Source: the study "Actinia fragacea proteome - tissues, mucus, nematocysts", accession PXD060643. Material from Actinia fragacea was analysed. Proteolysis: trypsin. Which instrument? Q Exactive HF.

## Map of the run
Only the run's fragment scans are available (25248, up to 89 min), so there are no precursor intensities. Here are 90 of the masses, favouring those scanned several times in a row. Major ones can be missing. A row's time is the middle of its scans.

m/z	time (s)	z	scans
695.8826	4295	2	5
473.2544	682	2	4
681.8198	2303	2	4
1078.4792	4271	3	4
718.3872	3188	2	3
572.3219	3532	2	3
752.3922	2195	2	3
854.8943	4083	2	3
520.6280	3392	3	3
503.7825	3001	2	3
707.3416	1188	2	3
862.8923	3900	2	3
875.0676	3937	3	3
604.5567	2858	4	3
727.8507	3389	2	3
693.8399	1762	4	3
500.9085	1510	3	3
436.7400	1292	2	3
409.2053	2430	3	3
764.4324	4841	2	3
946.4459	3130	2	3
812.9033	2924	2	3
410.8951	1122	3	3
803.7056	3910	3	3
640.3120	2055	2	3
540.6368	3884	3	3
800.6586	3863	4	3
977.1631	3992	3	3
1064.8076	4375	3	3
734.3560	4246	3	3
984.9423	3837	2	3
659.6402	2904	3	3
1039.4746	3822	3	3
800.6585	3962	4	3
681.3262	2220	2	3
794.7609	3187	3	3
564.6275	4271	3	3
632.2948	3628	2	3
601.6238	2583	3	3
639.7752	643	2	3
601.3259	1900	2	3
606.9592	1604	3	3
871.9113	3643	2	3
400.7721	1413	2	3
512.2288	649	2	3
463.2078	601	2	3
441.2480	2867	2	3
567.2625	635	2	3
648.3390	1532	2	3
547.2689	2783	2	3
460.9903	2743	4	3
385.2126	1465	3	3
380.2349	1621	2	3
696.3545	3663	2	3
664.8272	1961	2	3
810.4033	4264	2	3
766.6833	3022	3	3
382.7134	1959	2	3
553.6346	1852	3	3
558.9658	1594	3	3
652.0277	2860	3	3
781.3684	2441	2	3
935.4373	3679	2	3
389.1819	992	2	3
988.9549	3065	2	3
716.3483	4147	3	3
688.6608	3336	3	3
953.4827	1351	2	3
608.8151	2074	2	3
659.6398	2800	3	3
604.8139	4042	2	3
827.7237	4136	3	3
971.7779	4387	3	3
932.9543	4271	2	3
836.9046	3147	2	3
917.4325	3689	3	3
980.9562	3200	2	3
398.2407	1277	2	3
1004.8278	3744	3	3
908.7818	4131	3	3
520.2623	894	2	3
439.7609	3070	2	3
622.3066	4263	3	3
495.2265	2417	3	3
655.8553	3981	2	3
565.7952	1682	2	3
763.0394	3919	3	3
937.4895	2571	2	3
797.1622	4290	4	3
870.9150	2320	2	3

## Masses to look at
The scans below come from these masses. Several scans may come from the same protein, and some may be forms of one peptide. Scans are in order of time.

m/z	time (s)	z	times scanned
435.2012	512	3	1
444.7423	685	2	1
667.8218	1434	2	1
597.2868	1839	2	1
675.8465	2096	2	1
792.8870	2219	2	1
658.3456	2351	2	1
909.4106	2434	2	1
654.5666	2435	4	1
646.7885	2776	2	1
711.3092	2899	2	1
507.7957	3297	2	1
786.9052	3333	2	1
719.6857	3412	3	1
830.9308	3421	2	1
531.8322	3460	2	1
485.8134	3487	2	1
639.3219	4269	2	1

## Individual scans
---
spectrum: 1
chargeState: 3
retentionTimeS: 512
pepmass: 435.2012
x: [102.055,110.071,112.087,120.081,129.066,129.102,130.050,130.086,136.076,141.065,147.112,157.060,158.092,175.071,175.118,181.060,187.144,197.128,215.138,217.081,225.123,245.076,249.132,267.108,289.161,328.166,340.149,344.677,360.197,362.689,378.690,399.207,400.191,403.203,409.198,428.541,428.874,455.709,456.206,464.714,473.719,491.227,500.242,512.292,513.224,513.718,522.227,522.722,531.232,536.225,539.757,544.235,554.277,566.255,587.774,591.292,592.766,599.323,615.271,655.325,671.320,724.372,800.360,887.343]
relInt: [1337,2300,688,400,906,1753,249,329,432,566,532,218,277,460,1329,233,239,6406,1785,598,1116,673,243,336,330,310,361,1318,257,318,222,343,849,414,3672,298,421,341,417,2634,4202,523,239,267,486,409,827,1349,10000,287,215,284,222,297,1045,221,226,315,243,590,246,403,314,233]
Explained peaks:
a1	102.055
immonium R-NH3	112.087
y1-NH3	158.092
y1	175.118
a2	215.138
internal DE-CO	217.081
b2-H2O	225.123
internal DE	245.076
y2	289.161
b3-H2O	340.149
y5(2+)	344.677
y6-H2O(2+)	400.191
y3	403.203
y6(2+)	409.198
y7-H2O(2+)	464.714
y7(2+)	473.719
y8-H2O(2+)	522.227
y8-NH3(2+)	522.722
y8(2+)	531.232
internal EERE	544.235
y9(2+)	587.774
y5-NH3	671.320
y6-NH3	800.360
What it could be:
1. ELDEERENNR: confident, 99%

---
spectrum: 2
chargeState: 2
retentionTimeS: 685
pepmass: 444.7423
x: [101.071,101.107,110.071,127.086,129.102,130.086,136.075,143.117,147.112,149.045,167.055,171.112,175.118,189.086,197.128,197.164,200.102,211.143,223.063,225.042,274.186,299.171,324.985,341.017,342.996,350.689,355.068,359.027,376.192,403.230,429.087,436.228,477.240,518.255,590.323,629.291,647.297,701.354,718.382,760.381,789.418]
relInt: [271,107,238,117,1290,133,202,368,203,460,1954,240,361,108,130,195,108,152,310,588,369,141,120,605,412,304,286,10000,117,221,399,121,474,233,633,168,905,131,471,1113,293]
Explained peaks:
a1	101.107
y1	175.118
y2	274.186
y3	403.230
p-NH3(2+)	436.228
y4	518.255
y5-H2O	629.291
y5	647.297
y6	760.381
What it could be:
1. KLEDEVR: likely, 70%
2. KIEDEVR: unlikely, 15%
I/L variants: identical fragment masses.

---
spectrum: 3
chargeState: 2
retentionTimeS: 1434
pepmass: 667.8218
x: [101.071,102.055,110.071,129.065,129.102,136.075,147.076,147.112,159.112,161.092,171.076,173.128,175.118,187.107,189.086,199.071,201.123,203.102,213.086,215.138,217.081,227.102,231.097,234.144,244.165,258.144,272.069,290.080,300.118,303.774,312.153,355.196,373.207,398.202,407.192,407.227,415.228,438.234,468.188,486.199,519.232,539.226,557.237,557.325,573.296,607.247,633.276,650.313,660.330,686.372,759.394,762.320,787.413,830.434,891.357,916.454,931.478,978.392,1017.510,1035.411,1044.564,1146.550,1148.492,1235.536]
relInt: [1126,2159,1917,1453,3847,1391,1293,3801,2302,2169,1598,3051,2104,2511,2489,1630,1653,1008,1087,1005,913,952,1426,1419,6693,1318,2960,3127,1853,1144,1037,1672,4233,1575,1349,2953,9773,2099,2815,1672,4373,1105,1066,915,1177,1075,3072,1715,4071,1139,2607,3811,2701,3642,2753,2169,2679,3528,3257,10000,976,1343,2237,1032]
Explained peaks:
immonium E	102.055
y1-H2O	129.102
y1	147.112
a2	161.092
b2-H2O	171.076
b2	189.086
y2	244.165
b3-H2O	300.118
y3-H2O	355.196
y3	373.207
y5	557.325
y6	686.372
y7	787.413
y8	916.454
y9	1017.510
y10	1146.550
What it could be:
1. TSETETEALEPK: confident, 99%

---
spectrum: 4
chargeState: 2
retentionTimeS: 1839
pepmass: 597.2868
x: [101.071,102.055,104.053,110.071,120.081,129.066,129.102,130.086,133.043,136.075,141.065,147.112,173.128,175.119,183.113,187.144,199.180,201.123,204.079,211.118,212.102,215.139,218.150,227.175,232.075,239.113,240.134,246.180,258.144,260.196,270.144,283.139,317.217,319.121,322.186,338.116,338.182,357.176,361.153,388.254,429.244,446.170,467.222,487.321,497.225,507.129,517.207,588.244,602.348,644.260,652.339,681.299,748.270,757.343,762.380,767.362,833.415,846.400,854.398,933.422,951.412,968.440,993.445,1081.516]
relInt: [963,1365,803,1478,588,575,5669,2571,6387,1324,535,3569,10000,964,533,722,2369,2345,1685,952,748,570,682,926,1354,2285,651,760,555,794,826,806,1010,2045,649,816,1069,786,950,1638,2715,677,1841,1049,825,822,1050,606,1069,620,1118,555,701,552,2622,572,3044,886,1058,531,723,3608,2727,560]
Explained peaks:
y1-H2O	129.102
y1-NH3	130.086
immonium C(cam)	133.043
y1	147.112
a2	173.128
b2-H2O	183.113
b2	201.123
y2	246.180
y3	317.217
internal DVAA	357.176
b3	361.153
y4	388.254
internal AC[+57.0215]DV	446.170
y5	487.321
y9(2+)	497.225
internal C[+57.0215]AC[+57.0215]D	507.129
y6	602.348
y7	762.380
y8	833.415
y9	993.445
What it could be:
1. SLC[+57.0215]AC[+57.0215]DVAAVK: confident, 99%
Probable co-eluting peptide: LLNSDNYVTR (2+, m/z 597.81): y1 175.119, b2 227.175, y5 652.339, y6 767.362, y7 854.398, y8 968.440, y9 1081.516

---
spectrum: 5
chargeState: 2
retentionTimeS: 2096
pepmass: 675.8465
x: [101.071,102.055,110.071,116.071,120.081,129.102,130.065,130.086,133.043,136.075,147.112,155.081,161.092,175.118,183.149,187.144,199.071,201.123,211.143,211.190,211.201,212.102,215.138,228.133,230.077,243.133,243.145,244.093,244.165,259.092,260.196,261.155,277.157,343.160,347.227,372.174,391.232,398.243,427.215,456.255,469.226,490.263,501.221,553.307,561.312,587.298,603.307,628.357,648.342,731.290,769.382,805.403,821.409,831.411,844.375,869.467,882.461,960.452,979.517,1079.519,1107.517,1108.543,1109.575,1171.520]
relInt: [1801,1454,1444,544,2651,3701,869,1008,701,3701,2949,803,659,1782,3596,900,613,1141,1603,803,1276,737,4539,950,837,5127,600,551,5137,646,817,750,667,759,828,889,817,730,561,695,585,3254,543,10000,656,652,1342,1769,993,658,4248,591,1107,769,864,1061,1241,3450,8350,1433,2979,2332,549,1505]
Explained peaks:
immonium E	102.055
y1	175.118
a2	215.138
b2	243.133
b3	372.174
internal EPIS	427.215
y4	456.255
b4	469.226
y9(2+)	490.263
y5	553.307
y7	769.382
y8	882.461
y9	979.517
b10	1079.519
What it could be:
1. LEEPISEPPSPR: confident, 99%

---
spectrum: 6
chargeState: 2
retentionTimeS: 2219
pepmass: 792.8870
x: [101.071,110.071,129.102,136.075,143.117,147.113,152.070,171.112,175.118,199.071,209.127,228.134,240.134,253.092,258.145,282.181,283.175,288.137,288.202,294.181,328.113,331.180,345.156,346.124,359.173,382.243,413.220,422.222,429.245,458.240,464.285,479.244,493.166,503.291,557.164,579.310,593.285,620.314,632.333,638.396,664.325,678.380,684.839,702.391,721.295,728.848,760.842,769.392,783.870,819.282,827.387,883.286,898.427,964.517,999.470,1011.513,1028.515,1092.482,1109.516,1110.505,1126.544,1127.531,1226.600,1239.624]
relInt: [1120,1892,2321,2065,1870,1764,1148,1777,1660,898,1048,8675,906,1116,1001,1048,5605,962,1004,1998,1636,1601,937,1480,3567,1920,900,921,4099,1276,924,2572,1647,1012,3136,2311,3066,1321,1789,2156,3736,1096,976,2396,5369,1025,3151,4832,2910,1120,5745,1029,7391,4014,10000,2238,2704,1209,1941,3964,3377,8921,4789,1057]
Explained peaks:
immonium Q	101.071
y1-H2O	129.102
immonium Y	136.075
a2	143.117
y1	147.113
b2	171.112
b3	228.134
internal GMV	288.137
a4	331.180
b4	359.173
y4	422.222
b5	458.240
y5	479.244
y6	593.285
y7	664.325
y8	827.387
y9	898.427
y10	999.470
y11-H2O	1109.516
y11-NH3	1110.505
y11	1127.531
y12	1226.600
What it could be:
1. GLGMVQTAYANGSSTK: confident, 99%

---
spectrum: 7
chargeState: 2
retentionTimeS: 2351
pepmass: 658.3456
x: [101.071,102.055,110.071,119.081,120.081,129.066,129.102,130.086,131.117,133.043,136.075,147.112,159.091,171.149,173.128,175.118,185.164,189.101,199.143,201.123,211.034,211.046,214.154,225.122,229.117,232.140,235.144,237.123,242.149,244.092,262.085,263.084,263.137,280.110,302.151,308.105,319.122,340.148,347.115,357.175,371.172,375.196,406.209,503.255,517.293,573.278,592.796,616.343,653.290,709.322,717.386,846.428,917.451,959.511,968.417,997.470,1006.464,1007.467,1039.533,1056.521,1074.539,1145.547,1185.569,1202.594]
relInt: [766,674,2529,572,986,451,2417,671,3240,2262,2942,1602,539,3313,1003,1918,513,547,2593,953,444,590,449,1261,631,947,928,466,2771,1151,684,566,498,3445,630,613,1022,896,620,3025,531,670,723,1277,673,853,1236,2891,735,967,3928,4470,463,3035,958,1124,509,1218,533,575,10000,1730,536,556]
Explained peaks:
immonium Q	101.071
immonium E	102.055
y1	175.118
internal DL-CO	201.123
a2	214.154
b2-NH3	225.122
internal DL	229.117
b2	242.149
internal QD	244.092
b3-NH3	340.148
b3	357.175
y3	375.196
y4	503.255
y10-H2O(2+)	592.796
y5	616.343
y6	717.386
y7	846.428
y8	959.511
y9-H2O	1056.521
y9	1074.539
y10-NH3	1185.569
y10	1202.594
What it could be:
1. LQDLETLQAER: confident, 99%

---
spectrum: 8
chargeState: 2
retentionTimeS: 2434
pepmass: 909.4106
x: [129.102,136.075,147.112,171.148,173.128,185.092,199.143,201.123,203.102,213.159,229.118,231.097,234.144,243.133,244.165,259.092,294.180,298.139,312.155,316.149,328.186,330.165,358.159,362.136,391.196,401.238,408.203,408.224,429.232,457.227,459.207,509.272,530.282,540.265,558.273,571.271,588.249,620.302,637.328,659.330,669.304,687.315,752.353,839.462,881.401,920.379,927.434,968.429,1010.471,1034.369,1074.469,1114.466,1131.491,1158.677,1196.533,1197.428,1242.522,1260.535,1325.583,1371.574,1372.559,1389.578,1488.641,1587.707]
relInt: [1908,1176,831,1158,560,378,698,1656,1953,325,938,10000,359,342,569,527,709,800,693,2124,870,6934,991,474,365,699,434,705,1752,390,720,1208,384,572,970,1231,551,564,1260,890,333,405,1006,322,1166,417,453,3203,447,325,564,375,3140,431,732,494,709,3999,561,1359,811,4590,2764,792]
Explained peaks:
y1-H2O	129.102
immonium Y	136.075
y1	147.112
internal VV-CO	171.148
internal VV	199.143
internal EV-CO	201.123
a2	203.102
internal EV	229.118
b2	231.097
internal EE	259.092
y2	294.180
b3-H2O	312.155
internal EVV	328.186
b3	330.165
internal VEE	358.159
y3-NH3	391.196
a4	401.238
y3	408.224
b4	429.232
internal EVVE	457.227
y4	509.272
a5	530.282
b5-H2O	540.265
b5	558.273
y5-NH3	620.302
y5	637.328
b6-H2O	669.304
b6	687.315
y6	752.353
y7	881.401
y8	968.429
y9-NH3	1114.466
y9	1131.491
y10-H2O	1242.522
y10	1260.535
y11-H2O	1371.574
y11-NH3	1372.559
y11	1389.578
y12	1488.641
y13	1587.707
What it could be:
1. TEVVEEYSEDQTNFK: confident, 99%

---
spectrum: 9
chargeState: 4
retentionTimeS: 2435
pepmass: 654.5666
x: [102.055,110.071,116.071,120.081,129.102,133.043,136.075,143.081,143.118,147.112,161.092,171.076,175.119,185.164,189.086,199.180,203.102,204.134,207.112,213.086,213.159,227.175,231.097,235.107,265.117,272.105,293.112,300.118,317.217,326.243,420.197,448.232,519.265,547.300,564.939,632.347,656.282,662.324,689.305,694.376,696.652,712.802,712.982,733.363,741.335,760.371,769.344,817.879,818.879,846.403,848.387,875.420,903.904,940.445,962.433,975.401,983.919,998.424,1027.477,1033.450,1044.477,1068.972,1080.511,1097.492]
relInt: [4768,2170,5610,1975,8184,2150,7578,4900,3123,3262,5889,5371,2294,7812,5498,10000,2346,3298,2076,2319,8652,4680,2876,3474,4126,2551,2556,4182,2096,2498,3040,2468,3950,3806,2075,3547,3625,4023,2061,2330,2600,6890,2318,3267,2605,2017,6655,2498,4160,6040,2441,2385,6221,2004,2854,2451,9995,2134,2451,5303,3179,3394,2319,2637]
Explained peaks:
immonium E	102.055
immonium H	110.071
y1-H2O	129.102
immonium Y	136.075
y1	147.112
a2	199.180
b2	227.175
y18(3+)	696.652
y8	940.445
y9	1027.477
y18(2+)	1044.477
What it could be:
1. LLETAPEDGKYEELSNENDALHK: possible, 60%

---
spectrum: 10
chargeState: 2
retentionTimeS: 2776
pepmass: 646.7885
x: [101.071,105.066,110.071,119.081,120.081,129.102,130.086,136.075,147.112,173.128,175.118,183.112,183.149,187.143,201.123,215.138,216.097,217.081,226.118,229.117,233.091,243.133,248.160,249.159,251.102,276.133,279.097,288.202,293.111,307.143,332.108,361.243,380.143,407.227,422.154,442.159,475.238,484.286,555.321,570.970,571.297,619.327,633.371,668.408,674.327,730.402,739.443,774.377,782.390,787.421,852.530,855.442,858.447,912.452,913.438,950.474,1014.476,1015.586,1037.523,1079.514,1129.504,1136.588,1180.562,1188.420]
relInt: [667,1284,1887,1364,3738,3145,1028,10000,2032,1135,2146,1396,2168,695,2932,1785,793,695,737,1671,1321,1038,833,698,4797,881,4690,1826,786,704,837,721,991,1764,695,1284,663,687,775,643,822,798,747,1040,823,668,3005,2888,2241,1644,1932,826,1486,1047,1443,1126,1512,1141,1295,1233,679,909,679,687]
Explained peaks:
y1-H2O	129.102
y1-NH3	130.086
immonium Y	136.075
y1	147.112
y2	248.160
a2	251.102
b2	279.097
y3	361.243
b3	380.143
internal YEE	422.154
y5	619.327
y6	782.390
y7	913.438
y8	1014.476
y9	1129.504
What it could be:
1. YDTMYEELTK: confident, 99%
Probable co-eluting peptide: DYYLALAHTVK (2+, m/z 647.35): b3 442.159, y4 484.286, y5 555.321, y6 668.408, y7 739.443, y8 852.530, y9 1015.586

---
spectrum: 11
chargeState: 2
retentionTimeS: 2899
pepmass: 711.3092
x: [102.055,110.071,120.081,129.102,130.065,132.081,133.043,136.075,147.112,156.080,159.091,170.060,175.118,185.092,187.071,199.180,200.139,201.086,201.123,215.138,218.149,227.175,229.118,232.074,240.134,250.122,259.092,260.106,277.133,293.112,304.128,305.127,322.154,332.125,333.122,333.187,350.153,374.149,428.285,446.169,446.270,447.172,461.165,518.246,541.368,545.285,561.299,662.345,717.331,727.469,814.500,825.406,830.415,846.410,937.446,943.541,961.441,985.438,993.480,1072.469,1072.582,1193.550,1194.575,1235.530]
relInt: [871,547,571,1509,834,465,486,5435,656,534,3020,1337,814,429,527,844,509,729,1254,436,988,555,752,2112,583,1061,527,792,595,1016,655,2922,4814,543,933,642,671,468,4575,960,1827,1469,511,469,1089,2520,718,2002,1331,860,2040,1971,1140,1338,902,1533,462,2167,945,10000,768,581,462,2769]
Explained peaks:
immonium C(cam)	133.043
immonium Y	136.075
immonium W	159.091
y1	175.118
internal DL-CO	201.123
internal DL	229.118
a2	322.154
y3	333.187
b2	350.153
y4	446.270
y5	561.299
y6	662.345
y7	825.406
y8	985.438
y9	1072.469
y10	1235.530
What it could be:
1. WYSC[+57.0215]YTDLASR: confident, 99%
Probable co-eluting peptide: EGYEESSVLPLAK (2+, m/z 711.36): y1 147.112, b2 187.071, y2 218.149, y4 428.285, y5 541.368, y7 727.469, y8 814.500, y9 943.541, y10 1072.582

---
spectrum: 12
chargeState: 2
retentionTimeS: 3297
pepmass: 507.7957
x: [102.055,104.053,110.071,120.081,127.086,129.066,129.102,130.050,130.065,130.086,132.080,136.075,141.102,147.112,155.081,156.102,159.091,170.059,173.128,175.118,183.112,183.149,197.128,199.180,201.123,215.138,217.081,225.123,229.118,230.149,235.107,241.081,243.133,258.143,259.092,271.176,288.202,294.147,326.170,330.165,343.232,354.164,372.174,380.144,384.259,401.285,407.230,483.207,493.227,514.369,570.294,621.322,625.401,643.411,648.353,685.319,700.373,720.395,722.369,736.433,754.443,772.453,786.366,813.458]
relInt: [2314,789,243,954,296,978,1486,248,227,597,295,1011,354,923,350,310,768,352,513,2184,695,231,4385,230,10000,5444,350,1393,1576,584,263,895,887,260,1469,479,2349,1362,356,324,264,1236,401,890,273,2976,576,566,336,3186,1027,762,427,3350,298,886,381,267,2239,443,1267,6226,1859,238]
Explained peaks:
a1	102.055
y1	175.118
a2	215.138
b2-H2O	225.123
internal EE-H2O	241.081
b2	243.133
internal EE	259.092
y2-NH3	271.176
y2	288.202
b3-H2O	354.164
b3	372.174
y3-NH3	384.259
y3	401.285
b4-H2O	483.207
y4	514.369
y5-H2O	625.401
y5	643.411
y6-H2O	754.443
y6	772.453
What it could be:
1. EIEELLLR: confident, 99%

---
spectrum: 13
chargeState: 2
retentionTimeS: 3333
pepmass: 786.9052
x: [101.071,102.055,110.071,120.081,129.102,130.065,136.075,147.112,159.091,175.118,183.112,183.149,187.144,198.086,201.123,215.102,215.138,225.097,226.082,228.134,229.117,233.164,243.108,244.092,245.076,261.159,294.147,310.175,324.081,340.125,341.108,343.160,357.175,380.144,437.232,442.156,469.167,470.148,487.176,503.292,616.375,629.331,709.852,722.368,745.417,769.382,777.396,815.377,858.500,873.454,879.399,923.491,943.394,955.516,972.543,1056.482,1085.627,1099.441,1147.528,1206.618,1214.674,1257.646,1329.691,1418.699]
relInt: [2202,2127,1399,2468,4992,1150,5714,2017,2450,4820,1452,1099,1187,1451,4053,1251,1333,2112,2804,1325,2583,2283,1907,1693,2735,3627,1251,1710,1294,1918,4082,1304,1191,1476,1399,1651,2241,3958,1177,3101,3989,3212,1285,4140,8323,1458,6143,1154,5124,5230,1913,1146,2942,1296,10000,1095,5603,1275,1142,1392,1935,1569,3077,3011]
Explained peaks:
a1	101.071
immonium E	102.055
y1	175.118
internal TL-CO	187.144
internal TL	215.138
b2-H2O	225.097
b2-NH3	226.082
internal LN	228.134
b2	243.108
internal DE	245.076
b3-H2O	340.125
b3-NH3	341.108
internal ELN	357.175
b4-H2O	469.167
b4-NH3	470.148
b4	487.176
y4	503.292
y5	616.375
y12(2+)	722.368
y6	745.417
p-H2O(2+)	777.396
y7	858.500
y8-NH3	955.516
y8	972.543
y9	1085.627
y10	1214.674
y11	1329.691
What it could be:
1. QNDELNIEINTLR as its M+1 isotope: confident, 99%

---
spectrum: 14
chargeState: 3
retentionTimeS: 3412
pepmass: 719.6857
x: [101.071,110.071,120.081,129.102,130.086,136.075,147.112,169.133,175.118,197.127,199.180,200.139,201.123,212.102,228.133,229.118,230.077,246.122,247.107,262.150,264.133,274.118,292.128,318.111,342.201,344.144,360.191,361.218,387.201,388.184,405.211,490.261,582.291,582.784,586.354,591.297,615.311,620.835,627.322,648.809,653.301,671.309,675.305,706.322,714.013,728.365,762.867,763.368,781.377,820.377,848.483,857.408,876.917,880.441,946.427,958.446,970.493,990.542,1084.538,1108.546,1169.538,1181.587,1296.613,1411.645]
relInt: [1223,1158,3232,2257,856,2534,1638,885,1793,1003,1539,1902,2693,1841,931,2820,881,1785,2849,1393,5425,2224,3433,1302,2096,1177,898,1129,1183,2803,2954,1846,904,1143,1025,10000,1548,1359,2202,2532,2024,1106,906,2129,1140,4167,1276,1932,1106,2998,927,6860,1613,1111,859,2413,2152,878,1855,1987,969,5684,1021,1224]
Explained peaks:
a1	101.071
immonium H	110.071
immonium Y	136.075
y1	175.118
internal NI-CO	200.139
internal LD-CO	201.123
internal PN	212.102
internal NI	228.133
internal LD	229.118
y2	262.150
a2	264.133
b2-H2O	274.118
b2	292.128
internal LLD	342.201
internal DLD	344.144
y3	361.218
b3-H2O	387.201
b3-NH3	388.184
b3	405.211
y4	490.261
y10-H2O(2+)	582.291
y10-NH3(2+)	582.784
y10(2+)	591.297
b5-H2O	615.311
y5	627.322
y11(2+)	648.809
y12(2+)	706.322
p-NH3(3+)	714.013
y6	728.365
y13(2+)	762.867
y13(2+) iso1	763.368
y14(2+)	820.377
y7	857.408
y15(2+)	876.917
b8-H2O	958.446
y8	970.493
y9	1084.538
b10-H2O	1169.538
y10	1181.587
y11	1296.613
y12	1411.645
What it could be:
1. QYLLDLDDPNIETHEVSR: confident, 99%

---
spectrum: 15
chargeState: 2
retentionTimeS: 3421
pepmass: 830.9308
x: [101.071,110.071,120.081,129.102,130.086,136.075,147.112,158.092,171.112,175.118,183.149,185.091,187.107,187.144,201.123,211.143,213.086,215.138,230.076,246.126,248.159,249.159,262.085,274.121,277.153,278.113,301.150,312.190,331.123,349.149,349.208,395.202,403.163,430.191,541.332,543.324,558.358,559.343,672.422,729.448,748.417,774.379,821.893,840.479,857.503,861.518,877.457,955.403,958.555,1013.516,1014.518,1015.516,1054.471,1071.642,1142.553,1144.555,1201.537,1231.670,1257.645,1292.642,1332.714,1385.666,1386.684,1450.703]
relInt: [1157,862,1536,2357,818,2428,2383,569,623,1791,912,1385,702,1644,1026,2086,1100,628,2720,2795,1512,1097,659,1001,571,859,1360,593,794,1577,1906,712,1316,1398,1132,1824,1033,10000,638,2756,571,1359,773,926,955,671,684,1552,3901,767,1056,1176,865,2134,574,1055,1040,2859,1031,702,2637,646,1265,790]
Explained peaks:
immonium Q	101.071
immonium F	120.081
y1-H2O	129.102
y1-NH3	130.086
y1	147.112
a2	183.149
b2	211.143
y5-NH3	541.332
y5	558.358
y15(2+)	774.379
y8	861.518
y12	1292.642
y14	1450.703
What it could be:
1. LPSASNDDGFVGIQIK: probable, 90%
Probable co-eluting peptide: NYALFVGSEATDYGR (2+, m/z 831.89): y1 175.118, b2 278.113, b3 349.149, y3 395.202, y9 955.403, y10 1054.471, y11 1201.537, y13 1385.666

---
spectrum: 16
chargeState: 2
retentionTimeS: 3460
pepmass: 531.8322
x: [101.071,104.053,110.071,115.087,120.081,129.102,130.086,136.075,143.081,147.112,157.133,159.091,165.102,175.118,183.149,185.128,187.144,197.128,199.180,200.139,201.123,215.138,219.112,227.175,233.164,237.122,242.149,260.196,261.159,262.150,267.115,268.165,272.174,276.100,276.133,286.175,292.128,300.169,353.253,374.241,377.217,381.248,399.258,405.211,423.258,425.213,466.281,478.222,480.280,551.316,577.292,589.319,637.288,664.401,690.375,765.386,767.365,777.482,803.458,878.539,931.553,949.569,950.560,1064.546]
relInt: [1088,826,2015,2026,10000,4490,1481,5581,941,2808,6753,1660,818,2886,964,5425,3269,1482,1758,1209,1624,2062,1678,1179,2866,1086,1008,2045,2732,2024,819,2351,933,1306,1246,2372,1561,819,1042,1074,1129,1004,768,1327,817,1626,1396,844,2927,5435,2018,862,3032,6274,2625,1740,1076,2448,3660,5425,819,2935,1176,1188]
Explained peaks:
y1-H2O	129.102
y1-NH3	130.086
immonium Y	136.075
y1	147.112
a2	157.133
b2	185.128
internal TL-CO	187.144
internal TL-H2O	197.128
internal LI-CO	199.180
internal TL	215.138
internal LI	227.175
internal IAG	242.149
y2	260.196
b3-H2O	268.165
b3	286.175
internal AGY	292.128
b4-H2O	381.248
b4	399.258
internal IAGY	405.211
y3	423.258
y9-H2O(2+)	466.281
y4	480.280
y5	551.316
y6	664.401
y7	777.482
b8	803.458
y8	878.539
y9-H2O	931.553
y9	949.569
What it could be:
1. IATLIAGYLK: confident, 99%

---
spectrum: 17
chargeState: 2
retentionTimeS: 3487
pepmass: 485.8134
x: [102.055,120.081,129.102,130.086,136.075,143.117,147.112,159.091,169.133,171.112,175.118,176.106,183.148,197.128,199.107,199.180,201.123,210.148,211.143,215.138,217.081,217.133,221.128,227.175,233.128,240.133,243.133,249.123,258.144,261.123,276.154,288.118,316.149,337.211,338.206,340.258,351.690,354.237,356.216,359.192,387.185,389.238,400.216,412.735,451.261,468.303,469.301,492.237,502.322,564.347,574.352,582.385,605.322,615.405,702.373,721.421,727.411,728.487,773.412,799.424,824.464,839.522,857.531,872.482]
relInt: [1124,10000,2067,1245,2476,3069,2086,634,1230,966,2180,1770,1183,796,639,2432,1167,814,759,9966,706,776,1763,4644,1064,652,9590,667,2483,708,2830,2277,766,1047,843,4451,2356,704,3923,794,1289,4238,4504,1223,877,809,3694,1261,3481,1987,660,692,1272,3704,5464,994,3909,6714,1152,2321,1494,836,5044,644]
Explained peaks:
immonium E	102.055
y1-H2O	129.102
y1-NH3	130.086
y1	147.112
internal IL-CO	199.180
a2	215.138
internal IL	227.175
b2	243.133
y2-H2O	258.144
y2	276.154
b3-H2O	338.206
internal ILL	340.258
b3	356.216
y3	389.238
b4	469.301
y4	502.322
b5	582.385
y5	615.405
y6	728.487
y7-H2O	839.522
y7	857.531
What it could be:
1. IEILLIEK: confident, 99%

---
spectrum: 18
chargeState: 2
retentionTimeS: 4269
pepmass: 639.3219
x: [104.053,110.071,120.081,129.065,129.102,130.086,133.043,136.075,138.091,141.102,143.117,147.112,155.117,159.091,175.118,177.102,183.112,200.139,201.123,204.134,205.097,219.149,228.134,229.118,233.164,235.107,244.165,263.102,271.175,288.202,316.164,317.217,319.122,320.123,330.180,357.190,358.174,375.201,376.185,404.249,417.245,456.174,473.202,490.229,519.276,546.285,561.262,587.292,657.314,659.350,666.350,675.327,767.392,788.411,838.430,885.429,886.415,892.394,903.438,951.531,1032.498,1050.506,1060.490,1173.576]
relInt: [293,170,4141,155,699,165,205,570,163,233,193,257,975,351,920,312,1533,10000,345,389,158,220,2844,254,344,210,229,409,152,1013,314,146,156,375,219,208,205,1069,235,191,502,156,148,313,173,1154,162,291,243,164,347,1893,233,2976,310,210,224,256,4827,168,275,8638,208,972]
Explained peaks:
immonium F	120.081
y1	175.118
a2	200.139
internal DL-CO	201.123
b2	228.134
internal DL	229.118
internal FD-CO	235.107
internal FD	263.102
y2-NH3	271.175
y2	288.202
b3-H2O	357.190
b3-NH3	358.174
b3	375.201
internal LFD	376.185
y3	417.245
b4-NH3	473.202
b4	490.229
y4	546.285
y5-H2O	657.314
y5	675.327
y6	788.411
y7-H2O	885.429
y7-NH3	886.415
y7	903.438
y8-H2O	1032.498
y8	1050.506
What it could be:
1. NLFDLEEELR: confident, 99%
Probable co-eluting peptide: DGFISKEDLAATFDSLGK (3+, m/z 638.66): y1 147.112, y2 204.134, y3 317.217, b3 320.123, y4 404.249, y5 519.276, y7 767.392, y8 838.430

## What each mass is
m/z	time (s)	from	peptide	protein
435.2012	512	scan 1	ELDEERENNR	Myosin-9-like (A0A6P8I228)
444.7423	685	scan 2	KLEDEVR (I or L uncertain)	Myosin-9-like (A0A6P8I228)
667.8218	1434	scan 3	TSETETEALEPK	Phosphoacetylglucosamine mutase (A0A6P8HDY1)
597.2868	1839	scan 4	SLC[+57.0215]AC[+57.0215]DVAAVK	Phospholipase A2 (A0A6P8HFV9)
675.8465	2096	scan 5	LEEPISEPPSPR	Coiled-coil domain-containing protein 6-like isoform X1 (A0A6P8H624)
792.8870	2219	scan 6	GLGMVQTAYANGSSTK	Phosphoacetylglucosamine mutase (A0A6P8HDY1)
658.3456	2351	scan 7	LQDLETLQAER	Myosin-9-like (A0A6P8I228)
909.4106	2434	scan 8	TEVVEEYSEDQTNFK	Myosin-9-like (A0A6P8I228)
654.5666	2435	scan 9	LLETAPEDGKYEELSNENDALHK (uncertain)	Myosin-9-like (A0A6P8I228), if the peptide is right
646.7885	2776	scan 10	YDTMYEELTK	Myosin-9-like (A0A6P8I228)
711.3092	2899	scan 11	WYSC[+57.0215]YTDLASR	Phosphoacetylglucosamine mutase (A0A6P8HDY1)
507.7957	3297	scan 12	EIEELLLR	Myosin-9-like (A0A6P8I228)
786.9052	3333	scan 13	QNDELNIEINTLR as its M+1 isotope	Myosin-9-like (A0A6P8I228)
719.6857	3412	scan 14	QYLLDLDDPNIETHEVSR	Myosin-9-like (A0A6P8I228)
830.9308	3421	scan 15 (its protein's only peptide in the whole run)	LPSASNDDGFVGIQIK	54 kDa nucleoporin (A0A6P8IUE5) (rests on one peptide)
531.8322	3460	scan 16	IATLIAGYLK	Phosphoacetylglucosamine mutase (A0A6P8HDY1)
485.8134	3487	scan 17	IEILLIEK	Myosin-9-like (A0A6P8I228)
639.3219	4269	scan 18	NLFDLEEELR	Myosin-9-like (A0A6P8I228)

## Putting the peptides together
- Scans 1, 2, 7, 8, 10, 12, 13, 14, 17 and 18: 10 peptides of Myosin-9-like (LOC116295300, A0A6P8I228, Actinia tenebrosa). These scans cover residues 12-29, 41-55, 64-73, 137-146, 304-314, 328-335, 670-679, 748-754, 866-878 and 1076-1083 of its 1544 residues. Scan 9 may belong here too.
- Scans 3, 6, 11 and 16: 4 peptides of Phosphoacetylglucosamine mutase (LOC116291593, A0A6P8HDY1, Actinia tenebrosa). These scans cover residues 299-308, 321-336, 442-452 and 466-477 of its 541 residues.